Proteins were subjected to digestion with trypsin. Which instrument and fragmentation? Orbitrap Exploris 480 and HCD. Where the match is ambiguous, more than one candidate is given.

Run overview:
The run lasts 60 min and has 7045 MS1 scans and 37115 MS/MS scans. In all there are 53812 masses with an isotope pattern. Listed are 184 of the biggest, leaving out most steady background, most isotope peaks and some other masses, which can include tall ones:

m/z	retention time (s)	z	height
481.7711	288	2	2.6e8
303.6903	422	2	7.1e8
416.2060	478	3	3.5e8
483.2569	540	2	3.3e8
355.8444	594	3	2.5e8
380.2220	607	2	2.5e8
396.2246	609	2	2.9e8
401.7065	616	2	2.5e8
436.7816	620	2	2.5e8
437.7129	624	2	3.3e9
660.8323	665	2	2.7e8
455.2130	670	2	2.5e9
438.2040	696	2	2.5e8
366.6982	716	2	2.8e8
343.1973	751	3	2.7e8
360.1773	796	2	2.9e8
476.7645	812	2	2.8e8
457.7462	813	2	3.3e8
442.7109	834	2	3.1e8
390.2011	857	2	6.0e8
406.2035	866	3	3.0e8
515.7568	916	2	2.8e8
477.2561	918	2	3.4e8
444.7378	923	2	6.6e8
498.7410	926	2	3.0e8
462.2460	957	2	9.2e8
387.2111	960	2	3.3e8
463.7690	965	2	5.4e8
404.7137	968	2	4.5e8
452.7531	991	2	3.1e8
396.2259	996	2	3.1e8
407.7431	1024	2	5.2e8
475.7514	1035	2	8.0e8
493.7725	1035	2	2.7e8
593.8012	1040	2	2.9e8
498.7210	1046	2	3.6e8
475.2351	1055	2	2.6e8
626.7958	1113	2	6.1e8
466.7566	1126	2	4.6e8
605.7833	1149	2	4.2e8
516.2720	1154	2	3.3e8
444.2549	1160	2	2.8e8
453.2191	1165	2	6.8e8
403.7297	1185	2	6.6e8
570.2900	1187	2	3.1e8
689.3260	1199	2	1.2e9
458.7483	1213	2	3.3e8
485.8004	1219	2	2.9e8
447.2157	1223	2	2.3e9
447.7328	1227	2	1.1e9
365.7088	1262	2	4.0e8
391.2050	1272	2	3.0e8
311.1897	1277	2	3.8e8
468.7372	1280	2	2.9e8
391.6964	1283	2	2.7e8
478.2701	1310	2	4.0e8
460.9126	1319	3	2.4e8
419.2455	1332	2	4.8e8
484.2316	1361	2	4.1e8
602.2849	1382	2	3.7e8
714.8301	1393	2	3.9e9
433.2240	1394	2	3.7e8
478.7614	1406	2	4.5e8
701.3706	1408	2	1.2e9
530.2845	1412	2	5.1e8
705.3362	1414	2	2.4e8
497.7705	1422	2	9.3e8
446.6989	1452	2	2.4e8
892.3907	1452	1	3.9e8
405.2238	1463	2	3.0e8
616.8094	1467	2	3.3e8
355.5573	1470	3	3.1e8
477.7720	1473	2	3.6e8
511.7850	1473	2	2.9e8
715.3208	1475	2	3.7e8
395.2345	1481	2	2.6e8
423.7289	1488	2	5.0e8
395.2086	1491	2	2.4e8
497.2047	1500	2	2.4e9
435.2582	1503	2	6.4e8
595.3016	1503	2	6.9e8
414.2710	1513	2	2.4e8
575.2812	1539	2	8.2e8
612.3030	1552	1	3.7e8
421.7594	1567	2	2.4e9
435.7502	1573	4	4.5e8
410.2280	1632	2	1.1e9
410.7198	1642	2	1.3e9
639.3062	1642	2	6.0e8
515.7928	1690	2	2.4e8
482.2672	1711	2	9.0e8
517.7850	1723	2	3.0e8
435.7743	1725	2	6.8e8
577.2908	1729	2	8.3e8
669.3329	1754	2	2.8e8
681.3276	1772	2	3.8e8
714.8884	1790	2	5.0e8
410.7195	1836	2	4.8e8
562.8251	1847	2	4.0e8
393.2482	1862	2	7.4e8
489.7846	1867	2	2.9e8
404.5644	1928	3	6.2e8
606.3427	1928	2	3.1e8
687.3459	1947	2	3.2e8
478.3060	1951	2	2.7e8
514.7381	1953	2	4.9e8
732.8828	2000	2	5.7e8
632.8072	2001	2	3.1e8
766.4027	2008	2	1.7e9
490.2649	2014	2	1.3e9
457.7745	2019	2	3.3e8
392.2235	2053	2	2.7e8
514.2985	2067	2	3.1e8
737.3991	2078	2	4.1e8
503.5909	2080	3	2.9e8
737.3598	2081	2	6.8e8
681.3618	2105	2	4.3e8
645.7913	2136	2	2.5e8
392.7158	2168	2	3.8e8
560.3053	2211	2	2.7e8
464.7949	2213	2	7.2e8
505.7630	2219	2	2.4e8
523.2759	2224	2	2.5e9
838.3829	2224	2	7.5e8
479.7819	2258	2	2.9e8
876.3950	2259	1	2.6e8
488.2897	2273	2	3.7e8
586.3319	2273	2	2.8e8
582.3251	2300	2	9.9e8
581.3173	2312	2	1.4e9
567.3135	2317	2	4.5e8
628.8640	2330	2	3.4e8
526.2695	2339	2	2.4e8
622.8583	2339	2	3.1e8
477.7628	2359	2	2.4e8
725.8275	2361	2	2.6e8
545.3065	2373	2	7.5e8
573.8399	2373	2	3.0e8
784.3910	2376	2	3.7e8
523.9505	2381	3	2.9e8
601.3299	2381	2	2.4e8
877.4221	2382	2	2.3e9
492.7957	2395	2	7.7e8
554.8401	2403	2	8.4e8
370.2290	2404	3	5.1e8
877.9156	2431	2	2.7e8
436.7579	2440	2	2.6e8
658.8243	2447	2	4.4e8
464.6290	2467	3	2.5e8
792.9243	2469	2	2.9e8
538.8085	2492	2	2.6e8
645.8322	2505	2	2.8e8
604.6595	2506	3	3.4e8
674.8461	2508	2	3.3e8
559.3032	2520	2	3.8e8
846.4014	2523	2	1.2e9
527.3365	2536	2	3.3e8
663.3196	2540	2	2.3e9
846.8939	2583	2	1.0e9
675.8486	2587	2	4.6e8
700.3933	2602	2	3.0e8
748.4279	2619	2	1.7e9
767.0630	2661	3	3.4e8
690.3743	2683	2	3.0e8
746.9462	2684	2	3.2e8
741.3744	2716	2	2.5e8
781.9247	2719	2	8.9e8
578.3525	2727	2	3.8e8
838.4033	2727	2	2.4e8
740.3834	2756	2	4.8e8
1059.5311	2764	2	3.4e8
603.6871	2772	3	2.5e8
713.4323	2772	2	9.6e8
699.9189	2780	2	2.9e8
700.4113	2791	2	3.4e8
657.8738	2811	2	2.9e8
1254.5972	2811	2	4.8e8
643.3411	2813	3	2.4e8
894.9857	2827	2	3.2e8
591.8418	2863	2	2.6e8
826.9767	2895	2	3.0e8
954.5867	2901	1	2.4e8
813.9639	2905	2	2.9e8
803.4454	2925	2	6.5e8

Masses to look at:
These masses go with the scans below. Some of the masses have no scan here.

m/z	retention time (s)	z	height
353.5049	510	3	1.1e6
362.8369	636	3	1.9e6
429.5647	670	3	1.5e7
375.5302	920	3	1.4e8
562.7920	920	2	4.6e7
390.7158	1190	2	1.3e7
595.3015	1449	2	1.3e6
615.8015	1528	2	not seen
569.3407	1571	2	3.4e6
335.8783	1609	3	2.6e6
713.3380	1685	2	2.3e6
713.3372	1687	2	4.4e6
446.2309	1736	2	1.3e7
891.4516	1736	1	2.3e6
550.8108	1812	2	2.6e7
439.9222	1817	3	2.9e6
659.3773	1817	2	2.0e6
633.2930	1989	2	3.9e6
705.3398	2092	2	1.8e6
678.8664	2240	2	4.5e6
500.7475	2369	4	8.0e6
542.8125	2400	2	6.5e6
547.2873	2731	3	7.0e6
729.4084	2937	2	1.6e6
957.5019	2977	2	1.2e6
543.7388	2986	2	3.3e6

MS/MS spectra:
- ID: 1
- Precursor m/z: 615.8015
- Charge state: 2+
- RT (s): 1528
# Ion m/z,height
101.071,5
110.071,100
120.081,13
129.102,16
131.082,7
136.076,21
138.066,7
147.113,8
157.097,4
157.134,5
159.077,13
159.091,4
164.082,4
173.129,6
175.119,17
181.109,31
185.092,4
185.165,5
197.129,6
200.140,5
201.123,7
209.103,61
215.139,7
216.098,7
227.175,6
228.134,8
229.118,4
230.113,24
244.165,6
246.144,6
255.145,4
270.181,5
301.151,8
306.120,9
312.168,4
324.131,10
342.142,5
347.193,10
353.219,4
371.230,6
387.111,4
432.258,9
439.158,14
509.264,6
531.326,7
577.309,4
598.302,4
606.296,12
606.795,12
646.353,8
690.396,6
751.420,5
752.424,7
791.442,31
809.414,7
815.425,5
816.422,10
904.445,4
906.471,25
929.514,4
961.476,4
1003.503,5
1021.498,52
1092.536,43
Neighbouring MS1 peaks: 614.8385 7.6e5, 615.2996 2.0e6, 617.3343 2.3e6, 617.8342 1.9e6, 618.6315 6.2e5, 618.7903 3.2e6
Peak annotations: -
Shortlist: no confident match

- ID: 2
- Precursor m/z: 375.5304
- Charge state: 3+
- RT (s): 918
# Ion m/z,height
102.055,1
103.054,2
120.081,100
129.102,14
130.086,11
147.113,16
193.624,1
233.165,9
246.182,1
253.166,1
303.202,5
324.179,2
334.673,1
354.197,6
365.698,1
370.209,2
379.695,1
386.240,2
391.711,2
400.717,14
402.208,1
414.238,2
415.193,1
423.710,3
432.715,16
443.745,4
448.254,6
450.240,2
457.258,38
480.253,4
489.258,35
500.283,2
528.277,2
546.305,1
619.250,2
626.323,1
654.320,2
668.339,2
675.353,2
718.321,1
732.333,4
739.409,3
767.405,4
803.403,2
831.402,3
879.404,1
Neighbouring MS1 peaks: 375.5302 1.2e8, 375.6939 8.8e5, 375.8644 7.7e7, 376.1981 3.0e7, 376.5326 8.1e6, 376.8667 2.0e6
Peak annotations: y1 +K 147.11, y2 +V 246.18, y3 +G 303.20, y4 +M[Oxidation] 450.24, y7++ +REE 432.72, y8++ +L 489.26, b4 546.31, b5 +E 675.35, b7 +M[Oxidation]G 879.40, y1-H2O 129.10, y1-NH3 130.09, y4-CH4SO 386.24, y7-CH4SO++ 400.72, y7-H2O++ 423.71, y8-CH4SO++ 457.26, y8-H2O++ 480.25, a2 233.17, parent-CH4SO+++ 354.20, internal REE 415.19, internal LREE 528.28, imm E 102.06, imm F 120.08
Shortlist:
  FLREEM[Oxidation]GVK | confident

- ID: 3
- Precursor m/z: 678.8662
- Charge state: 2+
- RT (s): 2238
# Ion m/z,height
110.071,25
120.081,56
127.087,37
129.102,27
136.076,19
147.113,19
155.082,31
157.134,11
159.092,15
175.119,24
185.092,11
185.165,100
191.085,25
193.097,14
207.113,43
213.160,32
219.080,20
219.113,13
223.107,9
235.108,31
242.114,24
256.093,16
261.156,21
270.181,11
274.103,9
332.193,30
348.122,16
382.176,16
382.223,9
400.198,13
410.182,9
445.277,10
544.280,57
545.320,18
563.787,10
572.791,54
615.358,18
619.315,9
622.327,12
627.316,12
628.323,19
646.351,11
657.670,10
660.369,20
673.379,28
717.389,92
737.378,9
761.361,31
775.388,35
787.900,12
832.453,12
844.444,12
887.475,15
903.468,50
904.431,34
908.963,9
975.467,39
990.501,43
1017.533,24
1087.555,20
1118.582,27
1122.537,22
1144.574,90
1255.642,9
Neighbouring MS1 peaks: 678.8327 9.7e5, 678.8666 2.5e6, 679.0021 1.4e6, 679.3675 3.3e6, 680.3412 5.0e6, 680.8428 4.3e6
Peak annotations: y1 +K 147.11, y2 +N 261.16, y3 +A 332.19, y4 +I 445.28, y6 +SQ 660.37, y7 +G 717.39, y8 +W 903.47, y9 +S 990.50, y10 +P 1087.56, y10++ 544.28, y11 +G 1144.57, y11++ 572.79, y12++ +V 622.33, b2 +LV 213.16, b3 +G 270.18, y1-H2O 129.10, y11-H2O++ 563.79, a2 185.17, internal GP-CO 127.09, internal GP 155.08, internal PS 185.09, internal GPS 242.11, imm W 159.09
Shortlist:
  LVGPSWGSQIANK | confident

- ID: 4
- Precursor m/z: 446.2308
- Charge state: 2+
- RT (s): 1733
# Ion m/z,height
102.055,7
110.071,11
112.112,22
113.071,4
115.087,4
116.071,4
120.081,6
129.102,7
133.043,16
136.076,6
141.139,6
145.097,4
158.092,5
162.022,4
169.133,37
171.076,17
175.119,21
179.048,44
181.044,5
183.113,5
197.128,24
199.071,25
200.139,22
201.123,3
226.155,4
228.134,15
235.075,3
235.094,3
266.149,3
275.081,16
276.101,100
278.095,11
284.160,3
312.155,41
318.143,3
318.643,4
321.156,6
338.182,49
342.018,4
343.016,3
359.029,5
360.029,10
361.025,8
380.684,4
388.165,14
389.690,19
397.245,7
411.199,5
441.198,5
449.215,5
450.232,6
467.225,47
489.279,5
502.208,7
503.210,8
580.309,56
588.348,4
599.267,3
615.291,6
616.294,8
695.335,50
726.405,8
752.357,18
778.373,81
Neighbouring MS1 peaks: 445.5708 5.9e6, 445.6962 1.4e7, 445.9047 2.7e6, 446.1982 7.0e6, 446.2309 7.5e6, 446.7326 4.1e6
Peak annotations: y1 +R 175.12, y2 +Y 338.18, y3 +E 467.23, y4 +I 580.31, y5 +D 695.34, y6 +G 752.36, b2 +[Delta:H(2)C(2)]-LG 197.13, b3 +D 312.16, y1-NH3 158.09, y2-NH3 321.16, y3-H2O 449.22, a1 112.11, a2 169.13, a3 284.16, imm E 102.06, imm Y 136.08
Shortlist:
  [Delta:H(2)C(2)]-LGDIEYR | probable

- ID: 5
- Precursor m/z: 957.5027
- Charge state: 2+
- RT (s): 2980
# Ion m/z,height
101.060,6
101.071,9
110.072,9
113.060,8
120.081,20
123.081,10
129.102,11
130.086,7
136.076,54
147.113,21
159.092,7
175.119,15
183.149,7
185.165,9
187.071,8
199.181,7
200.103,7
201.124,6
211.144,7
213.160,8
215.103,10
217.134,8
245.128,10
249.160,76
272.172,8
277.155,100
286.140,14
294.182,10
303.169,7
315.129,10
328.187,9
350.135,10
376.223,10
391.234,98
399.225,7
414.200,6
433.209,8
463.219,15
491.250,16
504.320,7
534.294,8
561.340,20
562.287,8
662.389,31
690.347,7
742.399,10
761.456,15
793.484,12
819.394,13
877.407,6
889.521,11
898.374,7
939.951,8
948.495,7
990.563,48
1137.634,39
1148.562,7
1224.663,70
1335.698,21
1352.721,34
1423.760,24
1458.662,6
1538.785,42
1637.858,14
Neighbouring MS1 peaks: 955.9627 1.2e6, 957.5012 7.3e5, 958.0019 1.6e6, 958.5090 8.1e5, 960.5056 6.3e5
Peak annotations: y1 +K 147.11, y2 +F 294.18, y3 +P 391.23, y4 +L 504.32, y5 +G 561.34, y6 +T 662.39, y7 +V 761.46, y8 +Q 889.52, y9 +T 990.56, y10 +F 1137.63, y11 +S 1224.66, y12 +Q 1352.72, y13 +A 1423.76, y14 +D 1538.79, y15 +V 1637.86, b2 +YL 277.16, b3 +V 376.22, b4 +D 491.25, b5 +A 562.29, b6 +Q 690.35, y1-H2O 129.10, y1-NH3 130.09, y12-NH3 1335.70, a2 249.16, a5 534.29, parent-H2O++ 948.50, internal LP-CO 183.15, internal LV-CO 185.17, internal DA 187.07, internal AQ 200.10, internal VT 201.12, internal LP 211.14, internal LV 213.16, internal VD 215.10, internal PF-CO 217.13, internal PF 245.13, internal VDA 286.14, internal DAQ 315.13, internal LVD 328.19, internal LVDA 399.23, internal VDAQ 414.20, imm Q 101.07, imm F 120.08, imm Y 136.08
Shortlist:
  YLVDAQSFTQVTGLPFK | confident

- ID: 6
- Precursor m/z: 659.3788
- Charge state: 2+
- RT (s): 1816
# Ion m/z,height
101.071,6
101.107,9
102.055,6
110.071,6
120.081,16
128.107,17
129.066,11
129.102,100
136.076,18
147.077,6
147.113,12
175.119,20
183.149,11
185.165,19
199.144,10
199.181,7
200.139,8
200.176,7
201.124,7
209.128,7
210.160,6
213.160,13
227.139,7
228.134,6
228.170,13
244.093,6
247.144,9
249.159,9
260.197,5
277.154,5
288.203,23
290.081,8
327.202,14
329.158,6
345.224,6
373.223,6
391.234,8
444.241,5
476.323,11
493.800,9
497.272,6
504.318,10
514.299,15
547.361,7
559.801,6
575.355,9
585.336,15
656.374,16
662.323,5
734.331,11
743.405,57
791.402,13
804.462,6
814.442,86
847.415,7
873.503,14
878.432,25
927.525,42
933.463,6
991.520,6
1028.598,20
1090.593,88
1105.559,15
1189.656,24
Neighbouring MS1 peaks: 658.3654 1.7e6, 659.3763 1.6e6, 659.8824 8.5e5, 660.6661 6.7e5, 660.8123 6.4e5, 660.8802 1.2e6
Peak annotations: y1 +R 175.12, y2 +I 288.20, y4 +PE 514.30, y5 +A 585.34, y6 +A 656.37, y7 +S 743.41, y8 +A 814.44, y9 +L 927.53, y10 +Y 1090.59, y11 +V 1189.66, b2 +KV 228.17, b3 +Y 391.23, b4 +L 504.32, b5 +A 575.36, b8 +SAA 804.46, y4-NH3 497.27, b2-H2O 210.16, b3-H2O 373.22, a1 101.11, a2 200.18, a4 476.32, a5 547.36, internal YL-CO 249.16, internal YL 277.15, imm E 102.06, imm Y 136.08
Shortlist:
  KVYLASAAPEIR | confident
Further peaks fit a co-eluting peptide: IVNLSSSSALGNR (2+), giving b2 213.16, b3 327.20, y8 791.40, y9 878.43, y10 991.52, y11 1105.56

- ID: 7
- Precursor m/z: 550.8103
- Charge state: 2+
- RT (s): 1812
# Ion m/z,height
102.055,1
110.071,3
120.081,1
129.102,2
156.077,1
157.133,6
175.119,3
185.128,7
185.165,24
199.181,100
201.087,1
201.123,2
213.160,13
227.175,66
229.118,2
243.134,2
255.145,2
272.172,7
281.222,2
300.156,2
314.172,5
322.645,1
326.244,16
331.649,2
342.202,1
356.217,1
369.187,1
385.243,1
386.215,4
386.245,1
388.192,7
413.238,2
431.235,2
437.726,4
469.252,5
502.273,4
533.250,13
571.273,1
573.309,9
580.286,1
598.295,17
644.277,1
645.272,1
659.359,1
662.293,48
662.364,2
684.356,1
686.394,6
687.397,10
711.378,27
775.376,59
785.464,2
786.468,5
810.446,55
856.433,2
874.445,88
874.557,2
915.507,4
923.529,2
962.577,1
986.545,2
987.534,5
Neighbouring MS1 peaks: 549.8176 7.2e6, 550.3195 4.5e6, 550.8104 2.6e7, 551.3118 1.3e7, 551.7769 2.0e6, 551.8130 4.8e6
Peak annotations: y1 +R 175.12, y2 +P 272.17, y3 +N 386.22, y4 +M[Oxidation] 533.25, y5 +E 662.29, y5++ 331.65, y6 +I 775.38, y6++ 388.19, y7 +V 874.45, y7++ 437.73, y8 +I 987.53, b2 +LI 227.18, b3 +V 326.24, y2-NH3 255.15, y3-NH3 369.19, y4-CH4SO 469.25, y5-CH4SO 598.30, y5-H2O 644.28, y5-NH3 645.27, y5-H2O++ 322.65, y6-CH4SO 711.38, y7-CH4SO 810.45, y7-H2O 856.43, y8-CH4SO 923.53, a2 199.18, internal IV-CO 185.17, internal IV 213.16, internal IE 243.13, internal VIE 342.20, imm E 102.06
Shortlist:
  LIVIEM[Oxidation]NPR | likely
  IIVIEM[Oxidation]NPR | unlikely
Further peaks fit a co-eluting peptide: LAEVLAAANAR (2+), giving b2 185.13, b3 314.17, b4 413.24, y4 431.24, y5 502.27, y6 573.31, y7 686.39, y8 785.46

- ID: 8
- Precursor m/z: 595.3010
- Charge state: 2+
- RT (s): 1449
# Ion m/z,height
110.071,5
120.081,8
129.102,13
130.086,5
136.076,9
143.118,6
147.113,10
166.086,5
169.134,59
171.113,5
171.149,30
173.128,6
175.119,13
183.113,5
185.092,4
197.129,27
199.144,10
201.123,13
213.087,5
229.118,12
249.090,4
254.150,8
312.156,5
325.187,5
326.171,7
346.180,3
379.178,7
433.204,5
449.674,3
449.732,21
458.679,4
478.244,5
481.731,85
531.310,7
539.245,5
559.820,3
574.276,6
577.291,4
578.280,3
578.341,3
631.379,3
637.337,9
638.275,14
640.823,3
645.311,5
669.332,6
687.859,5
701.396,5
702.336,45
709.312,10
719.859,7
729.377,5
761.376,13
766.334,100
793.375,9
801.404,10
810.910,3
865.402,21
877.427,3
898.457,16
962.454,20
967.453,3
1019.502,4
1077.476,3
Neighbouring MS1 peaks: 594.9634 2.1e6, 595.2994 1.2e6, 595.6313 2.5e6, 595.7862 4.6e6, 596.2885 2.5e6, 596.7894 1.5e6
Peak annotations: -
Shortlist: no confident match

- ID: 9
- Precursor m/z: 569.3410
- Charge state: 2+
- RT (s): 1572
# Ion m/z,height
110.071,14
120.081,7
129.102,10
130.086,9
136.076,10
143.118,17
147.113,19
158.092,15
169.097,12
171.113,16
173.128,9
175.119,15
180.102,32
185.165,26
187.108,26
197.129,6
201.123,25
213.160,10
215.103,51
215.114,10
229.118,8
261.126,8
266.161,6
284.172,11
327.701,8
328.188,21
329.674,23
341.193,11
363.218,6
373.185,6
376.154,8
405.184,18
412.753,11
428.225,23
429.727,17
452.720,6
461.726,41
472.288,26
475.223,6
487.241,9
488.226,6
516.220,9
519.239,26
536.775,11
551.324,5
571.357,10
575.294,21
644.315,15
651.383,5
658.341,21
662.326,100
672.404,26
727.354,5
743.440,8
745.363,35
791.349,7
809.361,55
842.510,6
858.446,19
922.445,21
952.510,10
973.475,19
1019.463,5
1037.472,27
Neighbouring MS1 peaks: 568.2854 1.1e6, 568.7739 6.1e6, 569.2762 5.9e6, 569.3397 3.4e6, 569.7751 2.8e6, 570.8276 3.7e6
Peak annotations: -
Shortlist: unidentified
Several fragments fit a peptide of similar m/z: VDLM[Oxidation]SFSGHK (2+), giving y1 147.11, b2 215.10, y2 284.17, b3 328.19, y3 341.19, y4 428.23, b4 475.22, y5 575.29, y6 662.33, y7 809.36, y8 922.45, y9 1037.47

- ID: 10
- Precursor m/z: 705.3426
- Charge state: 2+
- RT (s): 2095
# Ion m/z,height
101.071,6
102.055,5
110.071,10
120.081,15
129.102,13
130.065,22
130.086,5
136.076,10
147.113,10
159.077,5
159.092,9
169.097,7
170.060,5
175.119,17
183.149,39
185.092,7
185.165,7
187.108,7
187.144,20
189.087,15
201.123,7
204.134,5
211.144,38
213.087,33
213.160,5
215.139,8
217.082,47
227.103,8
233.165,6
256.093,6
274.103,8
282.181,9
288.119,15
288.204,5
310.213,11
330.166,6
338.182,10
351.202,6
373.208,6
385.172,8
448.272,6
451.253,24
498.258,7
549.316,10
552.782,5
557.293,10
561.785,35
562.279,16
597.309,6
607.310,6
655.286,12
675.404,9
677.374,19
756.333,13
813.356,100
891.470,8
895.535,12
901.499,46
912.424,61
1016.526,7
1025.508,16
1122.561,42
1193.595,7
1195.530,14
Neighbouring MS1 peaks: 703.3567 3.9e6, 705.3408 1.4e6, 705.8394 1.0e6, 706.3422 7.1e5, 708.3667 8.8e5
Peak annotations: y1 +R 175.12, y2 +Y 338.18, y5 +GME 655.29, y6 +T 756.33, y7 +G 813.36, y8 +V 912.42, y9 +L 1025.51, y10 +P 1122.56, y10++ 561.79, y11 +A 1193.60, y11++ 597.31, b2 +SE 217.08, b3 +A 288.12, b4 +P 385.17, b5 +L 498.26, y10-H2O++ 552.78, a2 189.09, internal GT 159.08, internal AP 169.10, internal PL-CO 183.15, internal LV-CO 185.17, internal PL 211.14, internal LV 213.16, internal APL 282.18, internal PLV 310.21, imm E 102.06, imm Y 136.08
Shortlist:
  SEAPLVGTGMEYR | confident

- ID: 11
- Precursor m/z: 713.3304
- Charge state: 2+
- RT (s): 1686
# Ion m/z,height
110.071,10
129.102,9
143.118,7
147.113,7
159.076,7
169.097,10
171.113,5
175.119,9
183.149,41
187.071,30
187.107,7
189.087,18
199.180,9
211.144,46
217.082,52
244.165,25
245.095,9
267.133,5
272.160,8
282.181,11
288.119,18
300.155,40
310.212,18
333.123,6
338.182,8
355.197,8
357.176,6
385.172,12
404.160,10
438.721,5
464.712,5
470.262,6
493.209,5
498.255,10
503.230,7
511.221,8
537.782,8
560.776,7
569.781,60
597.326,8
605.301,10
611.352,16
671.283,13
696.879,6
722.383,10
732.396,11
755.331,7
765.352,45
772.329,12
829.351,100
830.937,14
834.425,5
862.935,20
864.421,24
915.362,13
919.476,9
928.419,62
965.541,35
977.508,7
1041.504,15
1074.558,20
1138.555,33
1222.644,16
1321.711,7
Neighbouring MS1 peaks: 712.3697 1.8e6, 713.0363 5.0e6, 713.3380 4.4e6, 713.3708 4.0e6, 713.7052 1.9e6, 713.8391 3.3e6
Relative to scan 10, this peptide measures about 15.98 Da heavier. Shared peaks include scan 10's b2, b3, b4, b5, y1 and y2. Moved by the same mass, divided by the ion's charge: scan 10's y7 to 829.35, y8 to 928.42, y9 to 1041.50, y10 to 1138.56, y10++ to 569.78.
Peak annotations: y1 +R 175.12, y2 +Y 338.18, y5 +GM[Oxidation]E 671.28, y6 +T 772.33, y7 +G 829.35, y8 +V 928.42, y8++ 464.71, y9 +L 1041.50, y10 +P 1138.56, y10++ 569.78, y11++ +A 605.30, b2 +SE 217.08, b3 +A 288.12, b4 +P 385.17, b5 +L 498.26, b6 +V 597.33, y7-CH4SO 765.35, y8-CH4SO 864.42, y9-CH4SO 977.51, y10-CH4SO 1074.56, y10-CH4SO++ 537.78, y10-H2O++ 560.78, a2 189.09, a4 357.18, a5 470.26, internal GT 159.08, internal AP 169.10, internal PL-CO 183.15, internal PL 211.14, internal APL 282.18, internal PLV 310.21
Shortlist:
  SEAPLVGTGM[Oxidation]EYR | probable

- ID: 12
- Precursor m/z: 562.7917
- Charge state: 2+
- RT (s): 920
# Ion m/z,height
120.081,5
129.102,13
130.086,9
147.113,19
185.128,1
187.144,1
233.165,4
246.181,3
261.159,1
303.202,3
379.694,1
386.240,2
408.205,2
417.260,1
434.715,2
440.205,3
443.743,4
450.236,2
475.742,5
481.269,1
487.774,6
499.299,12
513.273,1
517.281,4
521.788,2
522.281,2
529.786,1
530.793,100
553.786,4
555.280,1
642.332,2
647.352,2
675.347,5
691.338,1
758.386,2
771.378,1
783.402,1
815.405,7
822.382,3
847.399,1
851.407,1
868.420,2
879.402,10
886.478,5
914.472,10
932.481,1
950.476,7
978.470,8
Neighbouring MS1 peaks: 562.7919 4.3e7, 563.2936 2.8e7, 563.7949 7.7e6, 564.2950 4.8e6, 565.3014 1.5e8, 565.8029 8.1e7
Same neutral mass as scan 2, in a different charge state and at about the same time. The peaks in common include that scan's b5, b7, y1, y2, y3 and y4.
Peak annotations: y1 +K 147.11, y2 +V 246.18, y3 +G 303.20, y4 +M[Oxidation] 450.24, b2 +FL 261.16, b3 +R 417.26, b5 +EE 675.35, b6 +M[Oxidation] 822.38, b7 +G 879.40, b7++ 440.21, b8 +V 978.47, y1-H2O 129.10, y1-NH3 130.09, y4-CH4SO 386.24, y7-NH3 847.40, b6-CH4SO 758.39, b7-CH4SO 815.41, b8-CH4SO 914.47, a2 233.17, a5 647.35, a7 851.41, a8 950.48, parent-CH4SO++ 530.79, parent-H2O++ 553.79, imm F 120.08
Shortlist:
  FLREEM[Oxidation]GVK | confident

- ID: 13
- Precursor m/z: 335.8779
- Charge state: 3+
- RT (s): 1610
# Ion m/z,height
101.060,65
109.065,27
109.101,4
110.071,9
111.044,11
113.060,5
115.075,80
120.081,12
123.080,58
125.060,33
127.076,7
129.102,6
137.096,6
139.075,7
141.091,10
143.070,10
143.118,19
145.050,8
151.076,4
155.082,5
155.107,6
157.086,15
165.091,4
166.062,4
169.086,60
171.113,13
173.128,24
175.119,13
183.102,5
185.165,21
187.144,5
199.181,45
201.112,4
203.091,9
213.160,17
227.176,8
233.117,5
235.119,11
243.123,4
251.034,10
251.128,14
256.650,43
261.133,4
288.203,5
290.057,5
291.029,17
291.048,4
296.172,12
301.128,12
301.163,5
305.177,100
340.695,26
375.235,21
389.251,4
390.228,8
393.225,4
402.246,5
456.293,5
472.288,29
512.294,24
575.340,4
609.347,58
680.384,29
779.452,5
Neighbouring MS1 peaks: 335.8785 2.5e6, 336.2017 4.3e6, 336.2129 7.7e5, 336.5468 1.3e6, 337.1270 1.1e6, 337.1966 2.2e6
Peak annotations: y1 +R 175.12, y2 +L 288.20, y3 +S 375.24, y4 +H 512.29, y4++ 256.65, y5 +P 609.35, y5++ 305.18, y6 +A 680.38, y6++ 340.70, y7 +V 779.45, y7++ 390.23, b2 +LL 227.18, y5-H2O++ 296.17, a2 199.18, imm H 110.07
Shortlist:
  LLVAPHSLR | confident

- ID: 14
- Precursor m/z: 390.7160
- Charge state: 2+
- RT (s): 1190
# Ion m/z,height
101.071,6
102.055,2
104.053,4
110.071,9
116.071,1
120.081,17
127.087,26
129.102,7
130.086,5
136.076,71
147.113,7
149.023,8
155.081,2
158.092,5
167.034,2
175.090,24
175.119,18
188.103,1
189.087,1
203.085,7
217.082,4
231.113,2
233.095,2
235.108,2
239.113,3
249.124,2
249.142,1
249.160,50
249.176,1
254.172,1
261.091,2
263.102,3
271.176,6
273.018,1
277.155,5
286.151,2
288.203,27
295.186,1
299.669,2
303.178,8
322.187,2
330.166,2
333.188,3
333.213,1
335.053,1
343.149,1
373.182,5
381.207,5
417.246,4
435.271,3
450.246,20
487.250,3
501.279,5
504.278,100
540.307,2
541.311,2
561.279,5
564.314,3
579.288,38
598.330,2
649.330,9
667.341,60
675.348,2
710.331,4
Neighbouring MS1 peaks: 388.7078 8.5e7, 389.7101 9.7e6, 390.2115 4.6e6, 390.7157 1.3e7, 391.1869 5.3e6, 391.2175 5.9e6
Peak annotations: -
Shortlist: no reliable match

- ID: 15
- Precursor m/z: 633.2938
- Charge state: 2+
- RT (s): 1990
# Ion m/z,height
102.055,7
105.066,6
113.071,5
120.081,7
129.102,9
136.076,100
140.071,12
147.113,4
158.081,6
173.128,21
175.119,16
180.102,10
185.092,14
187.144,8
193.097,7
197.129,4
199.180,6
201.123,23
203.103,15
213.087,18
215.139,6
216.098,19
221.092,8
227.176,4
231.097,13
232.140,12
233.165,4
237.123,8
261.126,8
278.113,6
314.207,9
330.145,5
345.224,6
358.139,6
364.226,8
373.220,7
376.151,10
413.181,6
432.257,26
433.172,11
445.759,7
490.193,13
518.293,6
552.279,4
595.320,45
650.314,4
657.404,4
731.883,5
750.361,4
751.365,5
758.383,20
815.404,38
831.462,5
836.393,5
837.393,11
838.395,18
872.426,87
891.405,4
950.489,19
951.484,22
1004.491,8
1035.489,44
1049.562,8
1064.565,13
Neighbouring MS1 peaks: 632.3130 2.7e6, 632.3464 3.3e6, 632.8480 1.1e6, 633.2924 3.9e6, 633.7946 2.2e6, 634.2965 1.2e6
Peak annotations: y1 +R 175.12, y2 +G 232.14, y3 +L 345.22, y4 +S 432.26, y5 +Y 595.32, y6 +Y 758.38, y7 +G 815.40, y8 +G 872.43, y9 +Y 1035.49, b2 +ET 231.10, b2-H2O 213.09, b3-H2O 376.15, b4-H2O 433.17, b5-H2O 490.19, a1 102.06, a2 203.10, internal SL-CO 173.13, internal YG-CO 193.10, internal SL 201.12, internal YG 221.09, internal YGG 278.11, imm Y 136.08
Shortlist:
  ETYGGYYSLGR | confident

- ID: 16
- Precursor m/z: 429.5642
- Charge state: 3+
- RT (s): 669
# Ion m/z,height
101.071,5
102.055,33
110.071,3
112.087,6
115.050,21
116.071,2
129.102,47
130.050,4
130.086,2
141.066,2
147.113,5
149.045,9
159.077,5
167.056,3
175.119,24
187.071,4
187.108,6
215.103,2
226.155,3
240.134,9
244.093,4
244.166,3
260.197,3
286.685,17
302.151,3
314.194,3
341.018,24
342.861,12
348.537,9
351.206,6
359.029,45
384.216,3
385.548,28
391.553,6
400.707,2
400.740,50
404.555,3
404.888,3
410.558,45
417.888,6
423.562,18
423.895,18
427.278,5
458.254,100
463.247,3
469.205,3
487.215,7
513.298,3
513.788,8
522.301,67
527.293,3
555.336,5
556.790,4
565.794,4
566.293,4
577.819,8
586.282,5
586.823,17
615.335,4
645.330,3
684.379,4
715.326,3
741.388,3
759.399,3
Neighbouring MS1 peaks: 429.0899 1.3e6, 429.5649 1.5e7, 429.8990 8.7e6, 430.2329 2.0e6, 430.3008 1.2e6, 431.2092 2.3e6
Peak annotations: y1 +R 175.12, y4++ +QIR 286.69, y5++ +E 351.21, y6++ +V 400.74, y7++ +D 458.25, y8++ +K 522.30, y8+++ 348.54, y9++ +E 586.82, y9+++ 391.55, y10++ +G 615.34, y10+++ 410.56, b2 +GG 115.05, b3 +E 244.09, b5 +KD 487.22, b6 +V 586.28, b7 +E 715.33, b10++ +QIR 556.79, y2-NH3 314.19, y3-NH3 427.28, y4-NH3 555.34, y5-NH3 684.38, y8-H2O++ 513.30, y8-NH3++ 513.79, y9-H2O++ 577.82, b5-H2O 469.21, parent-H2O+++ 423.56, internal GE-CO 159.08, internal GE 187.07, internal DV-CO 187.11, internal DV 215.10, internal EQIR 527.29, imm Q 101.07, imm E 102.06, imm R-NH3 112.09, parent-H2O+++ 13C 423.90
Shortlist:
  GGEKDVEQIRR | confident

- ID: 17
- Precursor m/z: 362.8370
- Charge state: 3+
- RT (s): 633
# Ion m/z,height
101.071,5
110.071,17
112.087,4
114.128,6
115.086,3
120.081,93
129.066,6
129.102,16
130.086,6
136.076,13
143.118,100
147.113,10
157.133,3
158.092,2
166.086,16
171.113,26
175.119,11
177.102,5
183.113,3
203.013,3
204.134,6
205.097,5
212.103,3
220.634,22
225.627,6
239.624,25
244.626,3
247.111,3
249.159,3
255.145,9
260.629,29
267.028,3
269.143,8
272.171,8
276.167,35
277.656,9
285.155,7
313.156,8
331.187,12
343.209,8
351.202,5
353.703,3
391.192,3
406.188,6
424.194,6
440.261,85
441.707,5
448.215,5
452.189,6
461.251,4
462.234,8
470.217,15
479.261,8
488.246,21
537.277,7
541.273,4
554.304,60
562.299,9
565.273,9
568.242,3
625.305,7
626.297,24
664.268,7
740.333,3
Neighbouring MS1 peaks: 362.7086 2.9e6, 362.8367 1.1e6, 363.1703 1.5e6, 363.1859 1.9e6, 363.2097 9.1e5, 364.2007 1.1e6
Peak annotations: y1 +R 175.12, y2 +T 276.17, y3 +D 391.19, y4 +P 488.25, y4++ 244.63, y5 +H 625.31, y5++ 313.16, y6 +D 740.33, y7++ +A 406.19, y8++ +A 441.71, y9++ +G 470.22, b2 +FG 205.10, y1-NH3 158.09, a2 177.10, imm H 110.07, imm R-NH3 112.09, imm F 120.08
Shortlist:
  FGAADHPDTR | confident

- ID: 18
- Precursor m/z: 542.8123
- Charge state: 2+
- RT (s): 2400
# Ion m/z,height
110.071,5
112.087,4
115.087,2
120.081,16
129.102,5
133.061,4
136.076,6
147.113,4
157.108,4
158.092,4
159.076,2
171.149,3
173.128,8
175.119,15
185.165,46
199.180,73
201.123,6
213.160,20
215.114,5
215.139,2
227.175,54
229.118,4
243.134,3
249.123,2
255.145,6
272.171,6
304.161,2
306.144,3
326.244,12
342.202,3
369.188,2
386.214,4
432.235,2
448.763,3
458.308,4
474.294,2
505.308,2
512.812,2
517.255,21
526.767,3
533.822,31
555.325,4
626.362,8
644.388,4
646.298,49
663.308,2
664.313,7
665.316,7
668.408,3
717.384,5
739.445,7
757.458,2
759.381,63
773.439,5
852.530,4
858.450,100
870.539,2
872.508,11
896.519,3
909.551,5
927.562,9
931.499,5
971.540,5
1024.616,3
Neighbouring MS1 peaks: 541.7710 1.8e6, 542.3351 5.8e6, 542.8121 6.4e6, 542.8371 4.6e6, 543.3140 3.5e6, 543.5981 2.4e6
Peak annotations: y1 +R 175.12, y2 +P 272.17, y3 +N 386.21, y4 +M 517.26, y5 +E 646.30, y6 +I 759.38, y7 +V 858.45, y8 +I 971.54, b2 +LI 227.18, b3 +V 326.24, y1-H2O 157.11, y1-NH3 158.09, y2-NH3 255.15, y3-NH3 369.19, a2 199.18, internal IV-CO 185.17, internal IV 213.16, internal IE-CO 215.14, internal IE 243.13, internal VIE 342.20, imm R-NH3 112.09
Shortlist:
  LIVIEMNPR | likely
  IIVIEMNPR | unlikely
Further peaks fit a co-eluting peptide: RGLIGEIIGR (2+), giving y4 458.31, b6 626.36, b7 739.45, y7 757.46, b8 852.53, y8 870.54, b9 909.55, y9 927.56

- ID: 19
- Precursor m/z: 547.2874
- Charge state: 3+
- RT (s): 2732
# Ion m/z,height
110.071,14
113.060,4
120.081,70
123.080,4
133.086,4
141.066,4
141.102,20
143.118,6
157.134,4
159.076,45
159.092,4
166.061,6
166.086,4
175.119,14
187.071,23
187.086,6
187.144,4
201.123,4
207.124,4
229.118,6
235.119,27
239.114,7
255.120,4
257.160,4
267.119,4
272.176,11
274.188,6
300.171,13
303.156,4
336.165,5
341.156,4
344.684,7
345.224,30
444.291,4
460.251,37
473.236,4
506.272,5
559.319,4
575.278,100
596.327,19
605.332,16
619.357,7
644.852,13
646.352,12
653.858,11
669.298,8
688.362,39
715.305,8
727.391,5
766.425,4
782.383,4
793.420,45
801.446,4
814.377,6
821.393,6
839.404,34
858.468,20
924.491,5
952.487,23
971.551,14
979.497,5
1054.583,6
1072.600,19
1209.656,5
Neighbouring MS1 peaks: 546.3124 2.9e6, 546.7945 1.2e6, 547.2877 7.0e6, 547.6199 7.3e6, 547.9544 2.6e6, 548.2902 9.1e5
Peak annotations: y1 +R 175.12, y2 +V 274.19, y3 +A 345.22, y4 +D 460.25, y5 +D 575.28, y6 +L 688.36, y6++ 344.68, y7 +L 801.45, y8 +G 858.47, y9 +I 971.55, y10 +T 1072.60, y11 +H 1209.66, y11++ 605.33, y12++ +P 653.86, y13++ +F 727.39, b2 +DA 187.07, b6 669.30, b7 +I 782.38, b8 +G 839.40, b9 +L 952.49, y2-NH3 257.16, y10-H2O 1054.58, y11-H2O++ 596.33, y12-H2O++ 644.85, b8-H2O 821.39, a2 159.08, a9 924.49, internal LD-CO 201.12, internal PH-CO 207.12, internal LD 229.12, internal PH 235.12, internal HT 239.11, internal PHT 336.17, internal PHTIG 506.27, internal PHTIGL 619.36, imm H 110.07, imm F 120.08
Shortlist:
  DAFPHTIGLLDDAVR | confident

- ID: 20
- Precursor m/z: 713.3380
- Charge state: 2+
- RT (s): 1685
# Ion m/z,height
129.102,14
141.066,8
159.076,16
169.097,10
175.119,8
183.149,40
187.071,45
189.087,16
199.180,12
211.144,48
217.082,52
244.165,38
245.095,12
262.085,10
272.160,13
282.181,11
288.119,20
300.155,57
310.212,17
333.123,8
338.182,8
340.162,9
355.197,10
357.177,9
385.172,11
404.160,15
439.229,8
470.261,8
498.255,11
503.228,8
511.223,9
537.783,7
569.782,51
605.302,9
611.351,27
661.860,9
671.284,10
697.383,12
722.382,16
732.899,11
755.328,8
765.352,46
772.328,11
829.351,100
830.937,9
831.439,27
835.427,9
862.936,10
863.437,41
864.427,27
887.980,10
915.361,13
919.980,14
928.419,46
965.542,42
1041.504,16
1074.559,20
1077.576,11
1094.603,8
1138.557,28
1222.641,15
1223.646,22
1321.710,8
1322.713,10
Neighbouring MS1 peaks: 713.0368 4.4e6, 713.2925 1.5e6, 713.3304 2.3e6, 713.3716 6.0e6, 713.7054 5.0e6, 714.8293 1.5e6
The same precursor as scan 11 and at about the same time. Recurring here: that scan's y5, y6, y7, y8, y9, y10, y10++ and y11++.
Peak annotations: y1 +R 175.12, y2 +Y 338.18, y5 +GM[Oxidation]E 671.28, y6 +T 772.33, y7 +G 829.35, y8 +V 928.42, y9 +L 1041.50, y10 +P 1138.56, y10++ 569.78, y11++ +A 605.30, b2 +SE 217.08, b3 +A 288.12, b4 +P 385.17, b5 +L 498.26, y7-CH4SO 765.35, y8-CH4SO 864.43, y10-CH4SO 1074.56, y10-CH4SO++ 537.78, a2 189.09, a4 357.18, internal APL 282.18, internal PLV 310.21
Shortlist:
  SEAPLVGTGM[Oxidation]EYR | confident
Further peaks fit a co-eluting peptide: GEILGGM[Oxidation]AAVEQPEKPAAQPK (3+), giving b2 187.07, y2 244.17, b3 300.16, b5 470.26, y6 611.35, y9 965.54, y11 1222.64, y12 1321.71

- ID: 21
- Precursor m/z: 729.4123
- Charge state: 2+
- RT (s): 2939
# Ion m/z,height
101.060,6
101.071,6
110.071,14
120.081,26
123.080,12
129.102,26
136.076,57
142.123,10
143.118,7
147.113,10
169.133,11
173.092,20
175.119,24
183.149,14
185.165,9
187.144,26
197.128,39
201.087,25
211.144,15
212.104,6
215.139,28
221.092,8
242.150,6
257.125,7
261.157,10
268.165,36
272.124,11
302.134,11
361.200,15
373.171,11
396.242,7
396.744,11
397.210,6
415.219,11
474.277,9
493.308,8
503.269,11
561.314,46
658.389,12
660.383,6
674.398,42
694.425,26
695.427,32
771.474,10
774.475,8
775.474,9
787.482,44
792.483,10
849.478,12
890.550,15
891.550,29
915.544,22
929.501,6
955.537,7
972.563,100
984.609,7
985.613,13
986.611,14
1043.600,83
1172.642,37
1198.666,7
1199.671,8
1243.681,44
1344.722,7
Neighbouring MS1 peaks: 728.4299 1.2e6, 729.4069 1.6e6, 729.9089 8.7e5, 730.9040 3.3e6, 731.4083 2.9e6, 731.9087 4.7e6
Peak annotations: y1 +R 175.12, y2 +W 361.20, y3 +I 474.28, y4 +S 561.31, y5 +L 674.40, y6 +L 787.48, y7 +Q 915.54, y8 +G 972.56, y9 +A 1043.60, y10 +E 1172.64, y11 +A 1243.68, y12 +T 1344.72, b2 +LT 215.14, b4 +AE 415.22, y8-NH3 955.54, b2-H2O 197.13, b3-H2O 268.17, b4-H2O 397.21, a2 187.14, internal TA 173.09, internal AE 201.09, internal QL 242.15, internal AGQ 257.13, internal AEA 272.12, internal TAE 302.13, internal TAEA 373.17, imm Q 101.07
Shortlist:
  LTAEAGQLLSIWR | confident

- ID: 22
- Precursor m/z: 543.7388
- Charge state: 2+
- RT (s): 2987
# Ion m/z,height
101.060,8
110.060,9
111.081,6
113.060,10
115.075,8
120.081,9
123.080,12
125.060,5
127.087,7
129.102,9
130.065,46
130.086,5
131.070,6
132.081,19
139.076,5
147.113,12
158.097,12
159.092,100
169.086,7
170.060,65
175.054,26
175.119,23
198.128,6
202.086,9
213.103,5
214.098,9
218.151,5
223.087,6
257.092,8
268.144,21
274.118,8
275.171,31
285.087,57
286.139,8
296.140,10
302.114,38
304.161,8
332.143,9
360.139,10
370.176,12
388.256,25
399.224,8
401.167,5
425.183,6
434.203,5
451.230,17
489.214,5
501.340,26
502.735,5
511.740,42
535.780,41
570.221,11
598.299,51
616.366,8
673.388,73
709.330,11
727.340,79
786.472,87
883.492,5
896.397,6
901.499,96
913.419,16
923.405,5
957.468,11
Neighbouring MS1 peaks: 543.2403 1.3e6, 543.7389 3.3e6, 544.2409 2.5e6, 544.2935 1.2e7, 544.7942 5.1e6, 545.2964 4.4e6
Peak annotations: y1 +R 175.12, y2 +E 304.16, y3 +F 451.23, y4 +F 598.30, y5 +E 727.34, y6 +W 913.42, b2 +[Delta:H(2)C(2)]-M[Oxidation]W 360.14, y3-NH3 434.20, y5-H2O 709.33, y6-NH3 896.40, b2-CH4SO 296.14, b3-CH4SO 425.18, a2 332.14, parent-CH4SO++ 511.74, imm F 120.08, imm W 159.09
Shortlist:
  [Delta:H(2)C(2)]-M[Oxidation]WEFFER | probable

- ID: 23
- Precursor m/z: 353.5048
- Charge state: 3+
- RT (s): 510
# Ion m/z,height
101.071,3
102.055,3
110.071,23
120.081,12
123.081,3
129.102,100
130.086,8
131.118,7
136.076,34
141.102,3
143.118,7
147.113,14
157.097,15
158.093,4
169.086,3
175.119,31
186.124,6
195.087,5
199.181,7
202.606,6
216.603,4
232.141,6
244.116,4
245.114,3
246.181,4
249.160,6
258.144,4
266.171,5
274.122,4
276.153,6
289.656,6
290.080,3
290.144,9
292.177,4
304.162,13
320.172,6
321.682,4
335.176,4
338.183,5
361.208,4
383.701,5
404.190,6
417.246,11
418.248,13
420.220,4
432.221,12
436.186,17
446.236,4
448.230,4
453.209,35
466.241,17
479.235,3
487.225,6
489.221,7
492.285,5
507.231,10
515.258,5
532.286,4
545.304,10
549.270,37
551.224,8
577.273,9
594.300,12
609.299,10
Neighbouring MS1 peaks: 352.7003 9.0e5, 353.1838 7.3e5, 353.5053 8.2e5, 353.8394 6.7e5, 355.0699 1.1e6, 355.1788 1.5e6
Peak annotations: y1 +R 175.12, y2 +D 290.14, y3 +Y 453.21, y5 +GV 609.30, b6 507.23, y1-NH3 158.09, y3-NH3 436.19, b5-H2O++ 216.60, b6-H2O 489.22, b6-H2O++ 245.11, a6 479.24, internal TGV 258.14, imm H 110.07, imm Y 136.08
Shortlist:
  PGHGTGVYDR | probable

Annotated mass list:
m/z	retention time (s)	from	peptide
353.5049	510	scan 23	PGHGTGVYDR
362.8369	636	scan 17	FGAADHPDTR
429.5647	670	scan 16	GGEKDVEQIRR
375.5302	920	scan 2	FLREEM[Oxidation]GVK
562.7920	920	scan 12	FLREEM[Oxidation]GVK
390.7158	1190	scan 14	unassigned
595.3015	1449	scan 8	unassigned
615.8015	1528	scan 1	unassigned
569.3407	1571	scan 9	unassigned
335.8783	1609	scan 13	LLVAPHSLR
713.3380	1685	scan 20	SEAPLVGTGM[Oxidation]EYR
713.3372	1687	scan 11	SEAPLVGTGM[Oxidation]EYR
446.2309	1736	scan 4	[Delta:H(2)C(2)]-LGDIEYR
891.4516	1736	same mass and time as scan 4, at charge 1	[Delta:H(2)C(2)]-LGDIEYR
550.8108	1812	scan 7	LIVIEM[Oxidation]NPR (I or L uncertain)
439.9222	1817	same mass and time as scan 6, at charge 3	KVYLASAAPEIR
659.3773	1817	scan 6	KVYLASAAPEIR
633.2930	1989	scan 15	ETYGGYYSLGR
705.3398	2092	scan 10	SEAPLVGTGMEYR
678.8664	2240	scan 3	LVGPSWGSQIANK
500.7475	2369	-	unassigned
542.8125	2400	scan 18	LIVIEMNPR (I or L uncertain)
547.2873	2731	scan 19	DAFPHTIGLLDDAVR
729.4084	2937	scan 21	LTAEAGQLLSIWR
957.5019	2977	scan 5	YLVDAQSFTQVTGLPFK
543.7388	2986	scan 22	[Delta:H(2)C(2)]-M[Oxidation]WEFFER